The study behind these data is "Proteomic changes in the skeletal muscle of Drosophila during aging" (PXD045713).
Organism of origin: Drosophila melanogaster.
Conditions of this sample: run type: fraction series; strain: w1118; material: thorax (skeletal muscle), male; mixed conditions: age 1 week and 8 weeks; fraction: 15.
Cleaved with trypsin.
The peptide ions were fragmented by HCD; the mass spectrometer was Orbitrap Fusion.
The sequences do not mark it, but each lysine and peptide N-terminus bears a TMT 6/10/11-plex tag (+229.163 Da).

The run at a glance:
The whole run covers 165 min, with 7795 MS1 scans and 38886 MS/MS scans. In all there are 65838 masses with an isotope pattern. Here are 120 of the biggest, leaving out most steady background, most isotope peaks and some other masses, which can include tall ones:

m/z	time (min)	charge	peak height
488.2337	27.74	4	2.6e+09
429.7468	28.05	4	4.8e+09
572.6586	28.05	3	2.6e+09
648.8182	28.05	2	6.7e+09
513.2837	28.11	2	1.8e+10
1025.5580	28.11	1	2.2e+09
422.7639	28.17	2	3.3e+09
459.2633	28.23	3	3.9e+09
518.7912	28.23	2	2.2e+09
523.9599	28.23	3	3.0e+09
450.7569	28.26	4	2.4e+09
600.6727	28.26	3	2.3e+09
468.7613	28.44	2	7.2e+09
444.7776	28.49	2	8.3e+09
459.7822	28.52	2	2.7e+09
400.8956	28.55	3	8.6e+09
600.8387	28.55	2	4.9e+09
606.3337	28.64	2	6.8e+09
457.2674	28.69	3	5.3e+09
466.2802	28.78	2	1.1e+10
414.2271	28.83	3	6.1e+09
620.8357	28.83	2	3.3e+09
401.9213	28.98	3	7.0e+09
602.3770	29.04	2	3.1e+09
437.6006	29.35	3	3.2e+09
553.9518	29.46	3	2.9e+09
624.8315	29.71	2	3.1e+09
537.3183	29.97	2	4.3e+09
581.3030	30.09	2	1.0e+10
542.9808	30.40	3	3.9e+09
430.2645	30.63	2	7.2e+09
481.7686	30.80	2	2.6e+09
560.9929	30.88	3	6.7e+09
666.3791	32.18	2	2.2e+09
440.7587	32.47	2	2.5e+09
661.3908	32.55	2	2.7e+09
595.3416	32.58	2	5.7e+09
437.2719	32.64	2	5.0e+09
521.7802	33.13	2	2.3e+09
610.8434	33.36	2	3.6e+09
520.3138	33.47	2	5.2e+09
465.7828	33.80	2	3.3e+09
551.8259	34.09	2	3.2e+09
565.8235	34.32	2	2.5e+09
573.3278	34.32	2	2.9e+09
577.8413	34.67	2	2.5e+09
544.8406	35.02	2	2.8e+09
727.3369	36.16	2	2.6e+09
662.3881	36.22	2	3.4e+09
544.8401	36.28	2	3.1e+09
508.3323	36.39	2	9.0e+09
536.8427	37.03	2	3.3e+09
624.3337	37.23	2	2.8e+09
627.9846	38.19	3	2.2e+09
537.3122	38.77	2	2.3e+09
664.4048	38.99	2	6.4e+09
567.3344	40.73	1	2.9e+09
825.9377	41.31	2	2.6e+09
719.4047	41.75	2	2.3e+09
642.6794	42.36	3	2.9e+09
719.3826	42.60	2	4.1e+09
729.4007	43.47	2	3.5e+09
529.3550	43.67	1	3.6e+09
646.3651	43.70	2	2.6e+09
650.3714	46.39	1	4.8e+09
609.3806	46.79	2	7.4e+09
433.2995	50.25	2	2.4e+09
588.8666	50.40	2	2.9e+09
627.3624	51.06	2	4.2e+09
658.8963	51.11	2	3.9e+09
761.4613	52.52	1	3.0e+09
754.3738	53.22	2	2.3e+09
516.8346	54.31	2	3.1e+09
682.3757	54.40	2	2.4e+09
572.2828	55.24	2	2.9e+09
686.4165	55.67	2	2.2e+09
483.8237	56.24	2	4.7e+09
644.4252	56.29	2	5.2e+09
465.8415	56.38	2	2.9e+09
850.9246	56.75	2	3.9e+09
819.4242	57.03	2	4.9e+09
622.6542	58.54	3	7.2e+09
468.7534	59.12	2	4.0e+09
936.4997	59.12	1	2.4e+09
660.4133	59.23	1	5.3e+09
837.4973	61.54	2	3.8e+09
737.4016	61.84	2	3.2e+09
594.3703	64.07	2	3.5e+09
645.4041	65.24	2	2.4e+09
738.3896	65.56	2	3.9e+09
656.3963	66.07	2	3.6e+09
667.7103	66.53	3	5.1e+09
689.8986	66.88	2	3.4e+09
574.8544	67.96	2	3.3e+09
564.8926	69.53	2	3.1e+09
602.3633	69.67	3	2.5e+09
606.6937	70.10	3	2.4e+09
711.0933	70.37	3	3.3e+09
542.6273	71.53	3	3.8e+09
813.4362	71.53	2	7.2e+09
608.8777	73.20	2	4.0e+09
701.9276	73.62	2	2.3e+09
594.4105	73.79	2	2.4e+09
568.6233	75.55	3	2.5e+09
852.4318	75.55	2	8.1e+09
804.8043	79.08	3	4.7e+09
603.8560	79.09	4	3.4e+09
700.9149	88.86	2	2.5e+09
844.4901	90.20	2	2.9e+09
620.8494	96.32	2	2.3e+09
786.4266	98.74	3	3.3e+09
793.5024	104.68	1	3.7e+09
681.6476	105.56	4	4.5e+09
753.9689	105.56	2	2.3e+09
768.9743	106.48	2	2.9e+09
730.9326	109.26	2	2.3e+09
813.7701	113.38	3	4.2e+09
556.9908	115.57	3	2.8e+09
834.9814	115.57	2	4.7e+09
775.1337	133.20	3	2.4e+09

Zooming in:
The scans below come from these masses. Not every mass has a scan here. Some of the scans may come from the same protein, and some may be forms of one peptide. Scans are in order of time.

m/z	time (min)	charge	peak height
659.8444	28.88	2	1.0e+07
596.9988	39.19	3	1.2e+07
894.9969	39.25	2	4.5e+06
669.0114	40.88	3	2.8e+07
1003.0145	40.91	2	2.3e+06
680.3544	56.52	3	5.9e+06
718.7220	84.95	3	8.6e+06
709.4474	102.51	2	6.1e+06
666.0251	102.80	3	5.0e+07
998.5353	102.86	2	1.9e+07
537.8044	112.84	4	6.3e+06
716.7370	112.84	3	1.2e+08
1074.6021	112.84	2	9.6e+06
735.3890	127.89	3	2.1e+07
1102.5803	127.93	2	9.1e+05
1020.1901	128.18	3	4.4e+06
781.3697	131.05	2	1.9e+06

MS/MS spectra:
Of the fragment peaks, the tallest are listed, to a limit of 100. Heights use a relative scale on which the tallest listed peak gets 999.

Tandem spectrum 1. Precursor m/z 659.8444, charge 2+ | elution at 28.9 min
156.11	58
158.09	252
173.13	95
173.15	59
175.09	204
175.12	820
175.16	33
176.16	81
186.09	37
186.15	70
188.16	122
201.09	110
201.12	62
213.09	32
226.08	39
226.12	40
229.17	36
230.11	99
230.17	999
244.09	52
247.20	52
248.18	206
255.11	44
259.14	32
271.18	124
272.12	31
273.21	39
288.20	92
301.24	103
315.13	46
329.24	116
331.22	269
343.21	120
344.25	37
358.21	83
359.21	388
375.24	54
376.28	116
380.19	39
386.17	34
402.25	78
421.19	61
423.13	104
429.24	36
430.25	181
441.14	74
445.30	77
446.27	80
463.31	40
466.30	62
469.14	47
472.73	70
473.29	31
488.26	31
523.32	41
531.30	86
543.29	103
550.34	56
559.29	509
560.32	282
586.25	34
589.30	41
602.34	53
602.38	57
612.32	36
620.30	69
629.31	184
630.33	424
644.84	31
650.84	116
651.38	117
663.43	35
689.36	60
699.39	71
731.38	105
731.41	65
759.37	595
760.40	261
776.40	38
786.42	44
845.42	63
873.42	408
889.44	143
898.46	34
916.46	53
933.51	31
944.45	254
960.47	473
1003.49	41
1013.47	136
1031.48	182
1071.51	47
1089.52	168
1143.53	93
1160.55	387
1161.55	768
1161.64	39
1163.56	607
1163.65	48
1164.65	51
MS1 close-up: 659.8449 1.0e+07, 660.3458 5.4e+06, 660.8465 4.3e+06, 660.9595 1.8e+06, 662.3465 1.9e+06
Peak assignments: 175.12 (y1 +R), 288.20 (y2 +L), 375.24 (y3 +S), 446.27 (y4 +A), 560.32 (y5 +N), 689.36 (y6 +E), 760.40 (y7 +A), 889.44 (y8 +E), 960.47 (y9 +A), 359.21 (b1 +E), 430.25 (b2 +A), 559.29 (b3 +E), 630.33 (b4 +A), 759.37 (b5 +E), 873.42 (b6 +N), 944.45 (b7 +A), 1031.48 (b8 +S), 158.09 (y1-17), 271.18 (y2-17), 358.21 (y3-17), 429.24 (y4-17), 543.29 (y5-17), 612.32 (b4-18), 1013.47 (b8-18), 331.22 (a1), 402.25 (a2), 531.30 (a3), 602.34 (a4), 731.38 (a5), 845.42 (a6), 916.46 (a7), 1003.49 (a8), 650.84 (prec-18(2+)), 173.13 (int(SL-28)), 186.09 (int(NA)), 201.09 (int(AE)), 201.12 (int(SL)), 226.08 (int(EN-18)), 244.09 (int(EN)), 272.12 (int(AEA)), 315.13 (int(AEN)), 386.17 (int(AENA)), 230.17 (tag ion)
Assignment: EAEAENASLR
Confidence: secure, 99%
Protein: RE58741p (CG3532, Q32KE8)

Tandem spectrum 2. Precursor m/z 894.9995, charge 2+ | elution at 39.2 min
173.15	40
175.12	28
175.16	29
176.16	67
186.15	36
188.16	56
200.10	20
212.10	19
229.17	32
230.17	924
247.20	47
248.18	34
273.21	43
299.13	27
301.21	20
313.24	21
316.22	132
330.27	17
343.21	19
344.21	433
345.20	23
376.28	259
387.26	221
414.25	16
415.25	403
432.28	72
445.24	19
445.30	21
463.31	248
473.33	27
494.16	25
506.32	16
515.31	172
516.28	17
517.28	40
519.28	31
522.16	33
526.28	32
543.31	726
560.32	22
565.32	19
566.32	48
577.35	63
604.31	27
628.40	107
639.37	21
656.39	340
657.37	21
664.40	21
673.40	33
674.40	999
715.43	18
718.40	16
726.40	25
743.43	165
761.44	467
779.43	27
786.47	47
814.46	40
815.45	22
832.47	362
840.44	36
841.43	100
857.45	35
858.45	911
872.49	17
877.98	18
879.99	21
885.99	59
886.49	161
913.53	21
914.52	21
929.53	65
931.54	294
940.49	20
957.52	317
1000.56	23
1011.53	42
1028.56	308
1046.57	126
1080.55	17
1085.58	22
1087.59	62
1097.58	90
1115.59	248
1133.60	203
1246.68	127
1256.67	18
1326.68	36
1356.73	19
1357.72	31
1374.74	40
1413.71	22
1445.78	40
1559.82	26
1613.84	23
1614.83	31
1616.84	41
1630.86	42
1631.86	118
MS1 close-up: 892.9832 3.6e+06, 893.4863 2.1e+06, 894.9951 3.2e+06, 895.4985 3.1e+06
Peak assignments: 376.28 (y1 +K), 463.31 (y2 +S), 577.35 (y3 +N), 674.40 (y4 +P), 761.44 (y5 +S), 832.47 (y6 +A), 931.54 (y7 +V), 1046.57 (y8 +D), 1133.60 (y9 +S), 1246.68 (y10 +L), 1374.74 (y11 +Q), 1445.78 (y12 +A), 344.21 (b1 +N), 415.25 (b2 +A), 543.31 (b3 +Q), 656.39 (b4 +L), 743.43 (b5 +S), 858.45 (b6 +D), 957.52 (b7 +V), 1028.56 (b8 +A), 1115.59 (b9 +S), 1326.68 (b11 +PN), 1413.71 (b12 +S), 445.30 (y2-18), 560.32 (y3-17), 657.37 (y4-17), 814.46 (y6-18), 815.45 (y6-17), 913.53 (y7-18), 914.52 (y7-17), 1356.73 (y11-18), 1357.72 (y11-17), 526.28 (b3-17), 639.37 (b4-17), 726.40 (b5-17), 840.44 (b6-18), 841.43 (b6-17), 940.49 (b7-17), 1011.53 (b8-17), 1097.58 (b9-18), 316.22 (a1), 387.26 (a2), 515.31 (a3), 628.40 (a4), 715.43 (a5), 929.53 (a7), 1000.56 (a8), 1087.59 (a9), 885.99 (prec-18(2+)), 886.49 (prec-17(2+)), 200.10 (int(AQ)), 212.10 (int(PN)), 299.13 (int(SPN)), 230.17 (tag ion)
Assignment: NAQLSDVASPNSK
Confidence: secure, 99%
Protein: Coatomer subunit beta (betaCOP, P45437)

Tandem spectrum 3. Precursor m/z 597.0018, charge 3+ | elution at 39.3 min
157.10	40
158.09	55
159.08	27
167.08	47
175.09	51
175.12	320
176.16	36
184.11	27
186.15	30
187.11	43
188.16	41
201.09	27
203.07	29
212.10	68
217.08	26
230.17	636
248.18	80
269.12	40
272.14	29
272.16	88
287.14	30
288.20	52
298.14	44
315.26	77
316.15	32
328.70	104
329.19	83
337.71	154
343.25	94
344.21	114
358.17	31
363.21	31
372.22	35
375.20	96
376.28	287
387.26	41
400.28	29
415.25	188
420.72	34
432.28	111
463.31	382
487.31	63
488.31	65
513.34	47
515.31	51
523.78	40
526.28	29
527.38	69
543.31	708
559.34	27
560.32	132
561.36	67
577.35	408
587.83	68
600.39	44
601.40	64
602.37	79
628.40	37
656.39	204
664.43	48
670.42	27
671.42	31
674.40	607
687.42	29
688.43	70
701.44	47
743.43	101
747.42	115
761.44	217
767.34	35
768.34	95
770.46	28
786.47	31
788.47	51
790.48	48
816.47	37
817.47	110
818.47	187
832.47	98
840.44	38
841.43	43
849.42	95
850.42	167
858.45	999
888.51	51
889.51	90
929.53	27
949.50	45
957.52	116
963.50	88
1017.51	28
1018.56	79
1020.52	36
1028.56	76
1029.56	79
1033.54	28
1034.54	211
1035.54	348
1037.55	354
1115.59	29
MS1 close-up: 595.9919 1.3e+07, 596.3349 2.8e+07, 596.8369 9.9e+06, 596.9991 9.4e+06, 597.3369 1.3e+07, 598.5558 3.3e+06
The same neutral mass as scan 2, at another charge and at about the same time. Recurring here: scan 2's b8, b9, y1, y2, y3, y4, y5 and y6.
Peak assignments: 376.28 (y1 +K), 463.31 (y2 +S), 577.35 (y3 +N), 674.40 (y4 +P), 337.71 (y4(2+)), 761.44 (y5 +S), 832.47 (y6 +A), 344.21 (b1 +N), 415.25 (b2 +A), 543.31 (b3 +Q), 656.39 (b4 +L), 743.43 (b5 +S), 858.45 (b6 +D), 957.52 (b7 +V), 1028.56 (b8 +A), 1115.59 (b9 +S), 559.34 (y3-18), 560.32 (y3-17), 328.70 (y4-18(2+)), 329.19 (y4-17(2+)), 372.22 (y5-18(2+)), 526.28 (b3-17), 840.44 (b6-18), 841.43 (b6-17), 387.26 (a2), 515.31 (a3), 628.40 (a4), 929.53 (a7), 159.08 (int(AS)), 184.11 (int(PN-28)), 203.07 (int(SD)), 212.10 (int(PN)), 298.14 (int(LSD-18)), 316.15 (int(LSD)), 230.17 (tag ion), 1029.56 (b8 13C)
Assignment: NAQLSDVASPNSK
Confidence: secure, 99%
Protein: Coatomer subunit beta (betaCOP, P45437)
Further peaks fit a co-eluting peptide: LGSISEAER, charge 2, m/z 595.83; its peaks: 175.12 (y1), 375.20 (y3), 400.28 (b2), 487.31 (b3), 600.39 (b4), 687.42 (b5), 816.47 (b6)

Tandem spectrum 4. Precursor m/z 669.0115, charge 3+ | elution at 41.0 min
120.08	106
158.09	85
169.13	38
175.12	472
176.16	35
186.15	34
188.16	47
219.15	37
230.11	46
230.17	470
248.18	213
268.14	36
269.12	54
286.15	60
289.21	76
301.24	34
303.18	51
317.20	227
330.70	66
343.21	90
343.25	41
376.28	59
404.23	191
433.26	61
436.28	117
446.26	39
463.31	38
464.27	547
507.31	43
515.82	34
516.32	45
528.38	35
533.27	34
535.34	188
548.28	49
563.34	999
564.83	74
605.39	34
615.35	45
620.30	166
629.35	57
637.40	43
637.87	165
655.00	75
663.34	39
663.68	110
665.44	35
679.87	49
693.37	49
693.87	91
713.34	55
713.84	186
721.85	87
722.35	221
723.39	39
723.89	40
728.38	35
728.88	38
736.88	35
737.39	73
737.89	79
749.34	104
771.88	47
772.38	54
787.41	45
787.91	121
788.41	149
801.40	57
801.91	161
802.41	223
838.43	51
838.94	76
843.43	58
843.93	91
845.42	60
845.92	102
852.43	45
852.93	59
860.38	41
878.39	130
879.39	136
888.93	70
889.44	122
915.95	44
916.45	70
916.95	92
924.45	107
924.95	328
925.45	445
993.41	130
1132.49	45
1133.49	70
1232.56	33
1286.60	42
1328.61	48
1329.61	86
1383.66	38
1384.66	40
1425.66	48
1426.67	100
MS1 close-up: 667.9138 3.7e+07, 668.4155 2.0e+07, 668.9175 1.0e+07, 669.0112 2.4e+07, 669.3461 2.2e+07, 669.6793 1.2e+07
Peak assignments: 175.12 (y1 +R), 303.18 (y2 +Q), 404.23 (y3 +T), 533.27 (y4 +E), 620.30 (y5 +S), 749.34 (y6 +E), 878.39 (y7 +E), 993.41 (y8 +D), 721.85 (y12(2+)), 317.20 (b1 +S), 464.27 (b2 +F), 563.34 (b3 +V), 693.37 (b10(2+)), 736.88 (b11(2+) +S), 801.40 (b12(2+) +E), 158.09 (y1-17), 286.15 (y2-17), 860.38 (y7-18), 1132.49 (y9-17), 1328.61 (y11-17), 1425.66 (y12-17), 713.34 (y12-17(2+)), 446.26 (b2-18), 289.21 (a1), 436.28 (a2), 535.34 (a3), 230.11 (int(TQ)), 120.08 (immonium F), 230.17 (tag ion), 879.39 (y7 13C)
Assignment: SFVPPVRDEESETQR
Confidence: secure, 99%
Protein: Protein phosphatase 1 regulatory subunit 12B (Mbs, M9NEB2)

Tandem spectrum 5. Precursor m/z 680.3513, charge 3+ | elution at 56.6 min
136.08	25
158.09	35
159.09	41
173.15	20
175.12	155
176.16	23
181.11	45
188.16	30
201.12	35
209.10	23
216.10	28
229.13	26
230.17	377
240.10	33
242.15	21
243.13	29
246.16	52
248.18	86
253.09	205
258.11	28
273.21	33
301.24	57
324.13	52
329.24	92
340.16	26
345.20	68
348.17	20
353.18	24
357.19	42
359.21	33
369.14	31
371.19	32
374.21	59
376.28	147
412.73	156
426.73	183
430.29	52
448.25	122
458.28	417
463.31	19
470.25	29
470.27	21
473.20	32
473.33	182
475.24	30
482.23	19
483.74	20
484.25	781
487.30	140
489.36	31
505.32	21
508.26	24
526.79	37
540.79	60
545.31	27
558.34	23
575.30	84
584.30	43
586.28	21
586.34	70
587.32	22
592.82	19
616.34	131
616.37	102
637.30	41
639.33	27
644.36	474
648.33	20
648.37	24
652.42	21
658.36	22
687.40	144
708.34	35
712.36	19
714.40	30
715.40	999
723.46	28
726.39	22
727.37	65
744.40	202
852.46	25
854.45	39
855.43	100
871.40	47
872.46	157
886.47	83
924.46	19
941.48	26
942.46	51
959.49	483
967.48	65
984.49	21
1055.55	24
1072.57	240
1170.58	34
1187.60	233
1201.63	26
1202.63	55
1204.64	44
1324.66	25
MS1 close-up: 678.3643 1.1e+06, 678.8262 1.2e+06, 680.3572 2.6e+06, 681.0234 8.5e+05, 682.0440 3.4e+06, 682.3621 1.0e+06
Peak assignments: 175.12 (y1 +R), 246.16 (y2 +A), 374.21 (y3 +Q), 487.30 (y4 +L), 616.34 (y5 +E), 744.40 (y6 +Q), 872.46 (y7 +Q), 959.49 (y8 +S), 1072.57 (y9 +L), 1187.60 (y10 +D), 1324.66 (y11 +H), 329.24 (b1 +V), 458.28 (b2 +E), 644.36 (b3 +W), 715.40 (b4 +A), 852.46 (b5 +H), 426.73 (b5(2+)), 967.48 (b6 +D), 484.25 (b6(2+)), 540.79 (b7(2+) +L), 584.30 (b8(2+) +S), 648.33 (b9(2+) +Q), 712.36 (b10(2+) +Q), 158.09 (y1-17), 229.13 (y2-17), 357.19 (y3-17), 470.27 (y4-17), 726.39 (y6-18), 727.37 (y6-17), 854.45 (y7-18), 855.43 (y7-17), 941.48 (y8-18), 942.46 (y8-17), 1055.55 (y9-17), 1170.58 (y10-17), 475.24 (b6-18(2+)), 575.30 (b8-18(2+)), 639.33 (b9-18(2+)), 924.46 (b14-17(2+)), 301.24 (a1), 430.29 (a2), 616.37 (a3), 687.40 (a4), 181.11 (int(AH-28)), 201.12 (int(LS)), 209.10 (int(AH)), 216.10 (int(SQ)), 240.10 (int(QE-18)), 242.15 (int(LQ)), 243.13 (int(EL)), 253.09 (int(HD)), 258.11 (int(QE)), 324.13 (int(AHD)), 353.18 (int(QEL-18)), 371.19 (int(QEL)), 473.20 (int(SQQE)), 159.09 (immonium W), 230.17 (tag ion)
Assignment: VEWAHDLSQQELQAR
Confidence: probable, 90%
Protein: GM08665p (l(2)k14505, Q8T3M6)

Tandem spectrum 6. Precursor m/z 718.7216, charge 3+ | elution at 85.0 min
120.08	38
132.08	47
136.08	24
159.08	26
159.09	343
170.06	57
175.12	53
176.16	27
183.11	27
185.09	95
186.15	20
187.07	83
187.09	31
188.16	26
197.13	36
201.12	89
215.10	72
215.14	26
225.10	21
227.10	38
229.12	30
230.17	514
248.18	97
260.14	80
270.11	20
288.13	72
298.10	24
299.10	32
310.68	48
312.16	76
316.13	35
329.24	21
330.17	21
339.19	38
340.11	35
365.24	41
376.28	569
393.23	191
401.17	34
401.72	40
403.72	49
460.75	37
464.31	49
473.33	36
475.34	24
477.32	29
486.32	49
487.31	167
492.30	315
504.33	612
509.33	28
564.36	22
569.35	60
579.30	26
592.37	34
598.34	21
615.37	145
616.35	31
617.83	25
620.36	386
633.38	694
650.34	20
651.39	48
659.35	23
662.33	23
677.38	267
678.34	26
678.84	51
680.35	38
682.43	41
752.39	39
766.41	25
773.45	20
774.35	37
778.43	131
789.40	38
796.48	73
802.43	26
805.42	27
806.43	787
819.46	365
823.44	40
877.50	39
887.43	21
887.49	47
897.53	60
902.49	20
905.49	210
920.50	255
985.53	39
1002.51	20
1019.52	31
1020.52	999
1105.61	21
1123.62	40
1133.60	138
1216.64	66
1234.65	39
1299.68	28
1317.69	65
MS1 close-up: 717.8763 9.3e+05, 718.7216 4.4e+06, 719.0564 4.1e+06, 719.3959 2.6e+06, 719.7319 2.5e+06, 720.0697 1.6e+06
Peak assignments: 376.28 (y1 +K), 504.33 (y2 +Q), 633.38 (y3 +E), 819.46 (y4 +W), 920.50 (y5 +T), 393.23 (b1 +Y), 492.30 (b2 +V), 620.36 (b3 +Q), 677.38 (b4 +G), 806.43 (b5 +E), 905.49 (b6 +V), 1020.52 (b7 +D), 1133.60 (b8 +L), 1234.65 (b9 +T), 486.32 (y2-18), 487.31 (y2-17), 615.37 (y3-18), 616.35 (y3-17), 802.43 (y4-17), 401.72 (y4-17(2+)), 902.49 (y5-18), 789.40 (b5-17), 1002.51 (b7-18), 1216.64 (b9-18), 1317.69 (b10-18), 365.24 (a1), 464.31 (a2), 592.37 (a3), 778.43 (a5), 877.50 (a6), 1105.61 (a8), 159.08 (int(GE-28)), 187.07 (int(GE)), 197.13 (int(LT-18)), 201.12 (int(EV-28)), 215.10 (int(VD)), 215.14 (int(LT)), 229.12 (int(EV)), 260.14 (int(TW-28)), 288.13 (int(TW)), 312.16 (int(DLT-18)), 316.13 (int(WE)), 330.17 (int(DLT)), 401.17 (int(GEVD)), 136.08 (immonium Y), 159.09 (immonium W), 230.17 (tag ion)
Assignment: YVQGEVDLTTWEQK
Confidence: secure, 99%
Protein: Guanine nucleotide-binding protein-like 1 (Ns4, Q9VIJ9)

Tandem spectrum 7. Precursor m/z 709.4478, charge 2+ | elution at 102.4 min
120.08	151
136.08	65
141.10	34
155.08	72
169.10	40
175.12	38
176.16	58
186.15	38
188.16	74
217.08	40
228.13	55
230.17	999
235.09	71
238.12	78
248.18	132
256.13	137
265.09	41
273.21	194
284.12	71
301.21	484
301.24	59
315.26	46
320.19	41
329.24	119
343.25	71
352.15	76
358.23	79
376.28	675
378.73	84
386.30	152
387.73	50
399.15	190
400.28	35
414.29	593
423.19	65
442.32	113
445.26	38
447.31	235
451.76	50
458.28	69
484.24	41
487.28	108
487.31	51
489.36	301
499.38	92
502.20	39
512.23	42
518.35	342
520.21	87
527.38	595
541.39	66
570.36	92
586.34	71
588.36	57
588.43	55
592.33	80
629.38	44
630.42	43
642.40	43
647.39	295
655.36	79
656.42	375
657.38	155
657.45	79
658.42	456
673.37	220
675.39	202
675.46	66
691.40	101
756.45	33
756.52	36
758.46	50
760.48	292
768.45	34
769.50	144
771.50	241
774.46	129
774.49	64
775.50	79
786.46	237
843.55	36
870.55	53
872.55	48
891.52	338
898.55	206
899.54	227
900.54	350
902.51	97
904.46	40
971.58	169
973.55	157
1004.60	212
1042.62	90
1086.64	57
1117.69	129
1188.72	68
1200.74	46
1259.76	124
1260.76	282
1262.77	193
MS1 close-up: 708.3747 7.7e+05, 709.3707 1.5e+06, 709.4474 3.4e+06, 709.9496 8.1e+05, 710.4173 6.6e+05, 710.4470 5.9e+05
Peak assignments: 376.28 (y1 +K), 447.31 (y2 +A), 518.35 (y3 +A), 647.39 (y4 +E), 760.48 (y5 +L), 891.52 (y6 +M), 1004.60 (y7 +L), 1117.69 (y8 +L), 301.21 (b1 +A), 414.29 (b2 +L), 527.38 (b3 +L), 658.42 (b4 +M), 771.50 (b5 +L), 900.54 (b6 +E), 971.58 (b7 +A), 1042.62 (b8 +A), 629.38 (y4-18), 273.21 (a1), 386.30 (a2), 499.38 (a3), 630.42 (a4), 872.55 (a6), 230.17 (tag ion)
Assignment: ALLMLEAAK
Confidence: secure, 99%
Protein: Replication factor C subunit 3 (RfC38, Q7KLW6)

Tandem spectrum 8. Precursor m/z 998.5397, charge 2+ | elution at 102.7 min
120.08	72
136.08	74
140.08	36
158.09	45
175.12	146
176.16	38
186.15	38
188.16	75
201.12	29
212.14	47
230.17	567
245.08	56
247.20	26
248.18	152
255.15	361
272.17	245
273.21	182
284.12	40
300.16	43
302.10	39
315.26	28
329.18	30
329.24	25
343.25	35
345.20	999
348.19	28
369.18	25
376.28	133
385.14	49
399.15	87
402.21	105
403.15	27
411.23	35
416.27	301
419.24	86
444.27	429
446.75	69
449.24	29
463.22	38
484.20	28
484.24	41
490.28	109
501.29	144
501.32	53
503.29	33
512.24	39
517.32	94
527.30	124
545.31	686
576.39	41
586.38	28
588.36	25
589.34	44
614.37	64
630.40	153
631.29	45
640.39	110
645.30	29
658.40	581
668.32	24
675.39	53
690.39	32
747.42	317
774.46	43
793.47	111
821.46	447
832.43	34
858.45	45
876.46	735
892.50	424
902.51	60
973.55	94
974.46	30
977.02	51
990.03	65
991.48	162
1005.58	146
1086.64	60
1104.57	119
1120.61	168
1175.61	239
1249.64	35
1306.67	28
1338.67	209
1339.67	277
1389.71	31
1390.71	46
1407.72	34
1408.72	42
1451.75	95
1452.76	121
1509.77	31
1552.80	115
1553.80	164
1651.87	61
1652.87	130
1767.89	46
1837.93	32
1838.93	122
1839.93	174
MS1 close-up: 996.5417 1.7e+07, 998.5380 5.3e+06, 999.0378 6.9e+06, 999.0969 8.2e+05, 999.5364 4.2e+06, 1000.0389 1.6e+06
Peak assignments: 175.12 (y1 +R), 272.17 (y2 +P), 419.24 (y3 +F), 490.28 (y4 +A), 589.34 (y5 +V), 690.39 (y6 +T), 747.42 (y7 +G), 876.46 (y8 +E), 991.48 (y9 +D), 1104.57 (y10 +I), 1175.61 (y11 +A), 1338.67 (y12 +Y), 1451.75 (y13 +L), 1552.80 (y14 +T), 1651.87 (y15 +V), 345.20 (b1 +D), 444.27 (b2 +V), 545.31 (b3 +T), 658.40 (b4 +L), 821.46 (b5 +Y), 892.50 (b6 +A), 1005.58 (b7 +I), 1120.61 (b8 +D), 1249.64 (b9 +E), 1306.67 (b10 +G), 1407.72 (b11 +T), 158.09 (y1-17), 255.15 (y2-17), 402.21 (y3-17), 858.45 (y8-18), 974.46 (y9-17), 527.30 (b3-18), 640.39 (b4-18), 1389.71 (b11-18), 416.27 (a2), 517.32 (a3), 630.40 (a4), 793.47 (a5), 201.12 (int(VT)), 245.08 (int(DE)), 300.16 (int(AID)), 302.10 (int(DEG)), 329.18 (int(GTVA)), 348.19 (int(LYA)), 403.15 (int(DEGT)), 449.24 (int(TLYA)), 463.22 (int(YAID)), 120.08 (immonium F), 136.08 (immonium Y), 230.17 (tag ion), 1339.67 (y12 13C), 1390.71 (b11-18 13C), 1408.72 (b11 13C), 1452.76 (y13 13C), 1553.80 (y14 13C)
Assignment: DVTLYAIDEGTVAFPR
Confidence: probable, 90%
Protein: Nicotinate phosphoribosyltransferase (Naprt, Q9VQX4)

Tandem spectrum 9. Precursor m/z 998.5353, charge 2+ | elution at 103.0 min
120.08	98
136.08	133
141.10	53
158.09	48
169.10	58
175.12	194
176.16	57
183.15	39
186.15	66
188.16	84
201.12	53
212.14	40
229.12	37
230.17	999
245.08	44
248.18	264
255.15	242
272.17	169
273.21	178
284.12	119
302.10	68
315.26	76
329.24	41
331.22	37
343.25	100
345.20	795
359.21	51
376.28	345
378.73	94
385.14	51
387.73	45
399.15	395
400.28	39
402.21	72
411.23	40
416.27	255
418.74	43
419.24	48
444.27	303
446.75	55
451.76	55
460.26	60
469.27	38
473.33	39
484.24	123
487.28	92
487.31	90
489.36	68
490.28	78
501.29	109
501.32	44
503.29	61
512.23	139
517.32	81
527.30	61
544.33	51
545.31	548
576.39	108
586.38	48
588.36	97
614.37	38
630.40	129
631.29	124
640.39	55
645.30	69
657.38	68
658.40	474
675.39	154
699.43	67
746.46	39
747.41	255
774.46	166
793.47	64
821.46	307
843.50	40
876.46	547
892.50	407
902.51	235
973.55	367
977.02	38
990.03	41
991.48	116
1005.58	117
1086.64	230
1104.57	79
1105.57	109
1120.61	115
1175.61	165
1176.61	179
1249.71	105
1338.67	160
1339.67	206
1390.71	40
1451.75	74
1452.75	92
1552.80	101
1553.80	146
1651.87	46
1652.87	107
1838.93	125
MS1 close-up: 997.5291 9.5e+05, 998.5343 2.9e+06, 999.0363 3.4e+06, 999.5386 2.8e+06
Same precursor as scan 8 and at about the same time. Shared peaks include scan 8's y8, y9, y10, y11, y12, y13, y14 and y15.
Peak assignments: 175.12 (y1 +R), 272.17 (y2 +P), 419.24 (y3 +F), 490.28 (y4 +A), 747.41 (y7 +GTV), 876.46 (y8 +E), 991.48 (y9 +D), 1104.57 (y10 +I), 1175.61 (y11 +A), 1338.67 (y12 +Y), 1451.75 (y13 +L), 1552.80 (y14 +T), 1651.87 (y15 +V), 345.20 (b1 +D), 444.27 (b2 +V), 545.31 (b3 +T), 658.40 (b4 +L), 821.46 (b5 +Y), 892.50 (b6 +A), 1005.58 (b7 +I), 1120.61 (b8 +D), 158.09 (y1-17), 255.15 (y2-17), 402.21 (y3-17), 527.30 (b3-18), 640.39 (b4-18), 416.27 (a2), 517.32 (a3), 630.40 (a4), 793.47 (a5), 990.03 (prec-17(2+)), 201.12 (int(VT)), 229.12 (int(ID)), 245.08 (int(DE)), 302.10 (int(DEG)), 120.08 (immonium F), 136.08 (immonium Y), 230.17 (tag ion), 1105.57 (y10 13C), 1176.61 (y11 13C), 1339.67 (y12 13C), 1452.75 (y13 13C), 1553.80 (y14 13C)
Assignment: DVTLYAIDEGTVAFPR
Confidence: secure, 99%
Protein: Nicotinate phosphoribosyltransferase (Naprt, Q9VQX4)

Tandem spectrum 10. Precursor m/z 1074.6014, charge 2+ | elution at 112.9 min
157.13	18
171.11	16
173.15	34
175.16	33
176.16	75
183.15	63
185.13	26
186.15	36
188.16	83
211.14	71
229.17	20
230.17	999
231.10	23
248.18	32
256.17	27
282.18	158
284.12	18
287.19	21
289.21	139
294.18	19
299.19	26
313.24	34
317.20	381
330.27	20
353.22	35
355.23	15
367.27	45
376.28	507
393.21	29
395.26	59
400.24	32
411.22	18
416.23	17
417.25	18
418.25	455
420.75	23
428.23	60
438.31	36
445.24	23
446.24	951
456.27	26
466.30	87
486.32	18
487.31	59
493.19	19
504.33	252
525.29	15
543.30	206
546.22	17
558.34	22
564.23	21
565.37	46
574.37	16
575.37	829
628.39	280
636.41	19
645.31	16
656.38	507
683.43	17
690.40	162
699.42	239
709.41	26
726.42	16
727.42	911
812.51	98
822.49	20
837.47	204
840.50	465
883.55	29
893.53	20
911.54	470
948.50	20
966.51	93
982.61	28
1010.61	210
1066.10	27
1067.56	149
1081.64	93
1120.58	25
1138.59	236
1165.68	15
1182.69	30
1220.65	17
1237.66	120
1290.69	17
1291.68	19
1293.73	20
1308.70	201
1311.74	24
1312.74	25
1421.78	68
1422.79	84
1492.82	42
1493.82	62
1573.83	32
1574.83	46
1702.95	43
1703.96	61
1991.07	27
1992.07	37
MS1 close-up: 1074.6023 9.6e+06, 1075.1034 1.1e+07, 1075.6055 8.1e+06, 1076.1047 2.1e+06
Peak assignments: 376.28 (y1 +K), 504.33 (y2 +Q), 575.37 (y3 +A), 690.40 (y4 +D), 837.47 (y5 +F), 966.51 (y6 +E), 1067.56 (y7 +T), 1138.59 (y8 +A), 1237.66 (y9 +V), 1308.70 (y10 +A), 1421.78 (y11 +I), 1492.82 (y12 +A), 1702.95 (y14 +PL), 317.20 (b1 +S), 446.24 (b2 +E), 543.30 (b3 +P), 656.38 (b4 +L), 727.42 (b5 +A), 840.50 (b6 +I), 911.54 (b7 +A), 1010.61 (b8 +V), 1081.64 (b9 +A), 1182.69 (b10 +T), 1311.74 (b11 +E), 1573.83 (b13 +FD), 486.32 (y2-18), 487.31 (y2-17), 558.34 (y3-17), 948.50 (y6-18), 1120.58 (y8-18), 1290.69 (y10-18), 1291.68 (y10-17), 428.23 (b2-18), 525.29 (b3-18), 709.41 (b5-18), 822.49 (b6-18), 893.53 (b7-18), 1293.73 (b11-18), 289.21 (a1), 418.25 (a2), 628.39 (a4), 699.42 (a5), 812.51 (a6), 883.55 (a7), 982.61 (a8), 1066.10 (prec-17(2+)), 157.13 (int(LA-28)), 171.11 (int(AV)), 183.15 (int(PL-28)), 185.13 (int(LA)), 211.14 (int(PL)), 231.10 (int(TE)), 256.17 (int(AIA)), 282.18 (int(PLA)), 355.23 (int(AIAV)), 395.26 (int(PLAI)), 411.22 (int(EPLA)), 466.30 (int(PLAIA)), 493.19 (int(TEFD)), 565.37 (int(PLAIAV)), 230.17 (tag ion), 1312.74 (b11 13C), 1422.79 (y11 13C), 1493.82 (y12 13C), 1574.83 (b13 13C), 1703.96 (y14 13C)
Assignment: SEPLAIAVATEFDAQK
Confidence: secure, 99%
Protein: GM08665p (l(2)k14505, Q8T3M6)

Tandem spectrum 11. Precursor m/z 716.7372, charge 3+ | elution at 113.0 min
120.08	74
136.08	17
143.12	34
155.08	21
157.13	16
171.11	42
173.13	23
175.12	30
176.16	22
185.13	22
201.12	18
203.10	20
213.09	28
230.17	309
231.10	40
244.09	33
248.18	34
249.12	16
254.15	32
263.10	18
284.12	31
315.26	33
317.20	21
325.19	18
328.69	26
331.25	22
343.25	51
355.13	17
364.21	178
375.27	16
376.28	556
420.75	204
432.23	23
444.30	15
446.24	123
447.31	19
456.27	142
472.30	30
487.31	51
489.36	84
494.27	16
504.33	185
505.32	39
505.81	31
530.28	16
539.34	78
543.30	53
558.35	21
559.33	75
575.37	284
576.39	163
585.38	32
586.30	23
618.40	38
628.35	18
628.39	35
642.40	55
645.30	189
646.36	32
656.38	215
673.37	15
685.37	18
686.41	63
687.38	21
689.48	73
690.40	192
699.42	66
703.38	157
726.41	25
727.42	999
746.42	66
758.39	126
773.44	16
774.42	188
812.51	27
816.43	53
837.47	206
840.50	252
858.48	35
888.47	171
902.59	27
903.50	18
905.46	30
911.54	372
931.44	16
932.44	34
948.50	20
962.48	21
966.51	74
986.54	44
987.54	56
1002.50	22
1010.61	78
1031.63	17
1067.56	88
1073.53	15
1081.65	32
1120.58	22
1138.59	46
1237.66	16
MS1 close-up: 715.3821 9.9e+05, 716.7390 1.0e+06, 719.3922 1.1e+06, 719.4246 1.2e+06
The same neutral mass as scan 10, at another charge and at about the same time. Shared peaks include scan 10's y2, y3, y4, y5, y6, y7, y8 and y9.
Peak assignments: 376.28 (y1 +K), 504.33 (y2 +Q), 575.37 (y3 +A), 690.40 (y4 +D), 837.47 (y5 +F), 966.51 (y6 +E), 1067.56 (y7 +T), 1138.59 (y8 +A), 1237.66 (y9 +V), 317.20 (b1 +S), 446.24 (b2 +E), 543.30 (b3 +P), 656.38 (b4 +L), 727.42 (b5 +A), 840.50 (b6 +I), 911.54 (b7 +A), 1010.61 (b8 +V), 1081.65 (b9 +A), 487.31 (y2-17), 558.35 (y3-17), 673.37 (y4-17), 948.50 (y6-18), 1120.58 (y8-18), 628.39 (a4), 699.42 (a5), 812.51 (a6), 143.12 (int(AV-28)), 157.13 (int(LA-28)), 171.11 (int(AV)), 185.13 (int(LA)), 203.10 (int(TE-28)), 213.09 (int(TE-18)), 231.10 (int(TE)), 263.10 (int(FD)), 120.08 (immonium F), 230.17 (tag ion)
Assignment: SEPLAIAVATEFDAQK
Confidence: secure, 99%
Protein: GM08665p (l(2)k14505, Q8T3M6)

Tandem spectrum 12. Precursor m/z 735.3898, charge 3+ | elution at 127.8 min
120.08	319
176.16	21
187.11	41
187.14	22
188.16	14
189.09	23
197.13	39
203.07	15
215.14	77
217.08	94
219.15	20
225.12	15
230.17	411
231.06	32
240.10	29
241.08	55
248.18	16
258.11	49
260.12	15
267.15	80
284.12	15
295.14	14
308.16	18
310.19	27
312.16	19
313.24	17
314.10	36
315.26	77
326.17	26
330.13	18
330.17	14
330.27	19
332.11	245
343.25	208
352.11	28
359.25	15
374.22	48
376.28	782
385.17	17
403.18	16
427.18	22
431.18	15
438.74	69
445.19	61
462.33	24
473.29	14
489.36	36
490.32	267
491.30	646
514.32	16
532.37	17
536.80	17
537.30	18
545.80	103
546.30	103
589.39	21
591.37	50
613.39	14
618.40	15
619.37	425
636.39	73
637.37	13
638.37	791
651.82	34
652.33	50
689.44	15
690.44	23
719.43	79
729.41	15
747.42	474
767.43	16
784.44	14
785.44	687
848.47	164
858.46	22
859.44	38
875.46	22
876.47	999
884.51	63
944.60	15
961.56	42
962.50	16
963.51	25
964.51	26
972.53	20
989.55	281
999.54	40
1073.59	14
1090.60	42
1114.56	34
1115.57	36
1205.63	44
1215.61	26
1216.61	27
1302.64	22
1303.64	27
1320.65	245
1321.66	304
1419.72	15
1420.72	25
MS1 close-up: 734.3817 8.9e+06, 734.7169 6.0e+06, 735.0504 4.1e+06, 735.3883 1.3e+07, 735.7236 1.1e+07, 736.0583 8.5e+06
Peak assignments: 376.28 (y1 +K), 491.30 (y2 +D), 638.37 (y3 +F), 785.44 (y4 +F), 884.51 (y5 +V), 999.54 (y6 +D), 1114.56 (y7 +D), 1215.61 (y8 +T), 343.25 (b1 +I), 490.32 (b2 +F), 619.37 (b3 +E), 747.42 (b4 +Q), 876.47 (b5 +E), 989.55 (b6 +L), 1090.60 (b7 +T), 1205.63 (b8 +D), 1320.65 (b9 +D), 1419.72 (b10 +V), 359.25 (y1-17), 473.29 (y2-18), 767.43 (y4-18), 729.41 (b4-18), 858.46 (b5-18), 859.44 (b5-17), 972.53 (b6-17), 1302.64 (b9-18), 315.26 (a1), 462.33 (a2), 591.37 (a3), 719.43 (a4), 848.47 (a5), 961.56 (a6), 187.14 (int(LT-28)), 189.09 (int(TD-28)), 197.13 (int(LT-18)), 203.07 (int(DD-28)), 215.14 (int(LT)), 217.08 (int(TD)), 231.06 (int(DD)), 240.10 (int(EQ-18)), 258.11 (int(EQ)), 267.15 (int(FF-28)), 295.14 (int(FF)), 312.16 (int(LTD-18)), 314.10 (int(TDD-18)), 330.13 (int(DDV)), 330.17 (int(LTD)), 332.11 (int(TDD)), 431.18 (int(TDDV)), 445.19 (int(LTDD)), 120.08 (immonium F), 230.17 (tag ion), 1115.57 (y7 13C), 1216.61 (y8 13C), 1303.64 (b9-18 13C), 1321.66 (b9 13C), 1420.72 (b10 13C)
Assignment: IFEQELTDDVFFDK
Confidence: secure, 99%
Protein: Vacuolar fusion protein CCZ1 homolog (Ccz1, Q9VZL5)
Further peaks fit a co-eluting peptide: FLVEEDAEAM(ox)MAELK, charge 3, m/z 734.05; its peaks: 489.36 (y2), 589.39 (b3), 618.40 (y3), 689.44 (y4), 962.50 (b6)

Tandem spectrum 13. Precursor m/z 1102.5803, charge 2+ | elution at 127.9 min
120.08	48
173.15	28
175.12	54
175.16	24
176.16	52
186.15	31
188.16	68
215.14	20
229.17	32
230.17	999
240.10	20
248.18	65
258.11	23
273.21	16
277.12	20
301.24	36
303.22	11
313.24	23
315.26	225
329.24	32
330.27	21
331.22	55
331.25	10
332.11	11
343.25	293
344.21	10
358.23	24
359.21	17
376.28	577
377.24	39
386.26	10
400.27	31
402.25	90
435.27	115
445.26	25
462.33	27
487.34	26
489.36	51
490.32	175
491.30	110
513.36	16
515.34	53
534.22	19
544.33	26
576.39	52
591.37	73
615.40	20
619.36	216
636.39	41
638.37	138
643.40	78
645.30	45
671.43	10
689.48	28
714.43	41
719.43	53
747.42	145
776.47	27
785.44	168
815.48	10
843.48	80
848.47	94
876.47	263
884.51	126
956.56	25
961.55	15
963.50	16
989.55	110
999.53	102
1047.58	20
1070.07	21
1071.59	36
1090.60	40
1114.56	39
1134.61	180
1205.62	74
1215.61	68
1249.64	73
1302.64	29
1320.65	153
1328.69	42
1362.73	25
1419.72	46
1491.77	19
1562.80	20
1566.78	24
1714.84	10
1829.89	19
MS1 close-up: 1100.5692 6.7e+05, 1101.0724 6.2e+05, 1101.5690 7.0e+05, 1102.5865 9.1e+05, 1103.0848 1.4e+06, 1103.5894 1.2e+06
Same neutral mass as scan 12, in a different charge state and at about the same time. Shared peaks include that scan's y1, y2, y3, y4, y5, y6, y7 and y8.
Peak assignments: 376.28 (y1 +K), 491.30 (y2 +D), 638.37 (y3 +F), 785.44 (y4 +F), 884.51 (y5 +V), 999.53 (y6 +D), 1114.56 (y7 +D), 1215.61 (y8 +T), 1328.69 (y9 +L), 1714.84 (y12 +EQE), 343.25 (b1 +I), 490.32 (b2 +F), 619.36 (b3 +E), 747.42 (b4 +Q), 876.47 (b5 +E), 989.55 (b6 +L), 1090.60 (b7 +T), 1205.62 (b8 +D), 1320.65 (b9 +D), 1419.72 (b10 +V), 1566.78 (b11 +F), 1302.64 (b9-18), 315.26 (a1), 462.33 (a2), 591.37 (a3), 719.43 (a4), 848.47 (a5), 961.55 (a6), 215.14 (int(LT)), 240.10 (int(EQ-18)), 258.11 (int(EQ)), 277.12 (int(FE)), 332.11 (int(TDD)), 534.22 (int(FEQE)), 120.08 (immonium F), 230.17 (tag ion)
Assignment: IFEQELTDDVFFDK
Confidence: secure, 99%
Protein: Vacuolar fusion protein CCZ1 homolog (Ccz1, Q9VZL5)
Further peaks fit a co-eluting peptide: TAIQAEIDSAAELIDFIR, charge 2, m/z 1103.10; its peaks: 175.12 (y1), 402.25 (b2), 435.27 (y3), 515.34 (b3), 643.40 (b4), 714.43 (b5), 776.47 (y6), 843.48 (b6), 956.56 (b7), 1047.58 (y9), 1071.59 (b8), 1134.61 (y10), 1249.64 (y11), 1362.73 (y12), 1491.77 (y13), 1562.80 (y14)

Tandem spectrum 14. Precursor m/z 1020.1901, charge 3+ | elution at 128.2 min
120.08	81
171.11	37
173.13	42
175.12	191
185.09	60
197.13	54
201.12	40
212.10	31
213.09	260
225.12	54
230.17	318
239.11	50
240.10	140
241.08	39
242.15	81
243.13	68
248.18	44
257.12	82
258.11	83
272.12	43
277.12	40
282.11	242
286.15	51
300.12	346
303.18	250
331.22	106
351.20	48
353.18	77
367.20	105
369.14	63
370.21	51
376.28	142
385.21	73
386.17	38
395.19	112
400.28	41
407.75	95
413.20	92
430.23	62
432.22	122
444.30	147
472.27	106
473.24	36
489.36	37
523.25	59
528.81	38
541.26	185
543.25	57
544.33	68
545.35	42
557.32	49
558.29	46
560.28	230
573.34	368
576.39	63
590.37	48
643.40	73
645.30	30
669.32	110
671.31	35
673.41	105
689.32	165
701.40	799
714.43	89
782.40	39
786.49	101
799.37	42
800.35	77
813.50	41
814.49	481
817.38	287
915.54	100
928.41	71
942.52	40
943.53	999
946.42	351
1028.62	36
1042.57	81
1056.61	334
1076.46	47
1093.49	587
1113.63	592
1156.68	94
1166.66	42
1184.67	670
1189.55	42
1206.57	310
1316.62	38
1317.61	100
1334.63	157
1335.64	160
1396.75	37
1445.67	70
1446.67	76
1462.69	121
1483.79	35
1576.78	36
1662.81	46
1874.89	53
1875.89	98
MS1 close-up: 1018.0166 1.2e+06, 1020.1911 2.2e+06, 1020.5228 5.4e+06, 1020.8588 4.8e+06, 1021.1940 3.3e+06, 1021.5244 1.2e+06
Peak assignments: 175.12 (y1 +R), 303.18 (y2 +Q), 432.22 (y3 +E), 560.28 (y4 +Q), 689.32 (y5 +E), 817.38 (y6 +Q), 946.42 (y7 +E), 1093.49 (y8 +F), 1206.57 (y9 +L), 1334.63 (y10 +Q), 1462.69 (y11 +Q), 1662.81 (y13 +SL), 1874.89 (y15 +PD), 331.22 (b1 +T), 444.30 (b2 +L), 573.34 (b3 +E), 701.40 (b4 +Q), 814.49 (b5 +L), 943.53 (b6 +E), 1056.61 (b7 +L), 1113.63 (b8 +G), 1184.67 (b9 +A), 1396.75 (b11 +PD), 1483.79 (b12 +S), 286.15 (y2-17), 543.25 (y4-17), 671.31 (y5-18), 799.37 (y6-18), 800.35 (y6-17), 928.41 (y7-18), 1076.46 (y8-17), 1189.55 (y9-17), 1316.62 (y10-18), 1317.61 (y10-17), 1445.67 (y11-17), 1166.66 (b9-18), 545.35 (a3), 673.41 (a4), 786.49 (a5), 915.54 (a6), 1028.62 (a7), 1156.68 (a9), 171.11 (int(LG)), 173.13 (int(SL-28)), 185.09 (int(PD-28)), 201.12 (int(SL)), 213.09 (int(PD)), 225.12 (int(LE-18)), 240.10 (int(EQ-18)), 242.15 (int(QL)), 243.13 (int(LE)), 257.12 (int(QQ)), 258.11 (int(EQ)), 277.12 (int(FE)), 282.11 (int(PDS-18)), 300.12 (int(PDS)), 370.21 (int(LQQ)), 386.17 (int(QEQ)), 413.20 (int(PDSL)), 541.26 (int(PDSLQ)), 669.32 (int(PDSLQQ)), 120.08 (immonium F), 230.17 (tag ion), 1335.64 (y10 13C), 1446.67 (y11-17 13C), 1875.89 (y15 13C)
Assignment: TLEQLELGAPDSLQQLFEQEQEQR
Confidence: secure, 99%
Protein: GH16255p (jeb, Q95NU8)

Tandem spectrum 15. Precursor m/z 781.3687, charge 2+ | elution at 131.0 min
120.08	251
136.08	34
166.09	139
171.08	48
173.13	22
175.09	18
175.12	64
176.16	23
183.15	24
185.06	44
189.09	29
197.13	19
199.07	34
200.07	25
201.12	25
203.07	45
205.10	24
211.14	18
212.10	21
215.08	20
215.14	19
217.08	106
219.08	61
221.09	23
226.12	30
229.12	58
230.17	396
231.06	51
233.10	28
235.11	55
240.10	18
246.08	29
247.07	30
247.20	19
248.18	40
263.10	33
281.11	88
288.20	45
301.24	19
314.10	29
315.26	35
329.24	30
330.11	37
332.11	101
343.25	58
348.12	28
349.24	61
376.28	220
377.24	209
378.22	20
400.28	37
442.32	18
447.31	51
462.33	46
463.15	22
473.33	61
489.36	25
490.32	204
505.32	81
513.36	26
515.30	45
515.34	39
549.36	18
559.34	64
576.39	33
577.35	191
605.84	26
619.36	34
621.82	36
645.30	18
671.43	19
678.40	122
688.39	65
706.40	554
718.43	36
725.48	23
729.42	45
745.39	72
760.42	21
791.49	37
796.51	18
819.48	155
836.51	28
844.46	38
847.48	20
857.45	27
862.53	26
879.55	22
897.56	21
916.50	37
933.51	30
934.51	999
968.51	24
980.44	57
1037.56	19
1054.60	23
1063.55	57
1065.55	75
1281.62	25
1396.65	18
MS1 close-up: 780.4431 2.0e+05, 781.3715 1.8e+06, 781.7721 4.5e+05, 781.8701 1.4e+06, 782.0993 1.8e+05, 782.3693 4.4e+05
Peak assignments: 166.09 (y1 +F), 281.11 (y2 +D), 377.24 (b1 +F), 490.32 (b2 +L), 577.35 (b3 +S), 706.40 (b4 +E), 819.48 (b5 +L), 934.51 (b6 +D), 1065.55 (b7 +M), 1281.62 (b9 +TD), 1396.65 (b10 +D), 263.10 (y2-18), 559.34 (b3-18), 688.39 (b4-18), 916.50 (b6-18), 349.24 (a1), 462.33 (a2), 549.36 (a3), 678.40 (a4), 791.49 (a5), 1037.56 (a7), 173.13 (int(LS-28)), 189.09 (int(SE-28)), 199.07 (int(SE-18)), 201.12 (int(LS)), 203.07 (int(DD-28)), 205.10 (int(MT-28)), 215.08 (int(MT-18)), 217.08 (int(SE)), 219.08 (int(DM-28)), 229.12 (int(LD)), 231.06 (int(DD)), 233.10 (int(MT)), 247.07 (int(DM)), 314.10 (int(TDD-18)), 330.11 (int(DMT-18)), 332.11 (int(TDD)), 348.12 (int(DMT)), 463.15 (int(DMTD)), 120.08 (immonium F), 230.17 (tag ion)
Assignment: FLSELDMTDDF
Confidence: secure, 99%
Protein: Replication factor C subunit 3 (RfC38, Q7KLW6)

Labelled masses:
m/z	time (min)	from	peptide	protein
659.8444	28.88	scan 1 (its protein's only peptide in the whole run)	EAEAENASLR	RE58741p (Q32KE8) (rests on one peptide)
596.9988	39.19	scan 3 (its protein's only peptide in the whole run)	NAQLSDVASPNSK	betaCOP (rests on one peptide)
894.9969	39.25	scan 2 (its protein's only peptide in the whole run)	NAQLSDVASPNSK	betaCOP (rests on one peptide)
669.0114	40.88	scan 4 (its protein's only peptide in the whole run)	SFVPPVRDEESETQR	Mbs (rests on one peptide)
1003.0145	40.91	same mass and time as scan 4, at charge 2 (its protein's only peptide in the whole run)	SFVPPVRDEESETQR	Mbs (rests on one peptide)
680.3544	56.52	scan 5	VEWAHDLSQQELQAR	GM08665p (Q8T3M6)
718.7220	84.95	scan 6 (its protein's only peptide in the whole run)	YVQGEVDLTTWEQK	Ns4 (rests on one peptide)
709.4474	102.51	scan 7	ALLMLEAAK	RfC38
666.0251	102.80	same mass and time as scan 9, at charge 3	DVTLYAIDEGTVAFPR	Naprt
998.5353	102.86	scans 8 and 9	DVTLYAIDEGTVAFPR	Naprt
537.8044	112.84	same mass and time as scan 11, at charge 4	SEPLAIAVATEFDAQK	GM08665p (Q8T3M6)
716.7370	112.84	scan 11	SEPLAIAVATEFDAQK	GM08665p (Q8T3M6)
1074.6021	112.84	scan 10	SEPLAIAVATEFDAQK	GM08665p (Q8T3M6)
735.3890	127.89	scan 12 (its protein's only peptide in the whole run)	IFEQELTDDVFFDK	Ccz1 (rests on one peptide)
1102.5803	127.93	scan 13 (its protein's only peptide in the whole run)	IFEQELTDDVFFDK	Ccz1 (rests on one peptide)
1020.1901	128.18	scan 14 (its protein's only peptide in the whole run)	TLEQLELGAPDSLQQLFEQEQEQR	jeb (rests on one peptide)
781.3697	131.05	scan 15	FLSELDMTDDF	RfC38

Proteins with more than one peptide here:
- Scans 5, 10 and 11: 2 peptides of GM08665p (l(2)k14505, Q8T3M6). These scans cover residues 74-89 and 242-256 of its 279 residues.
- Scans 7 and 15: 2 peptides of Replication factor C subunit 3 (RfC38, Q7KLW6). These scans cover residues 265-273 and 385-395 of its 395 residues.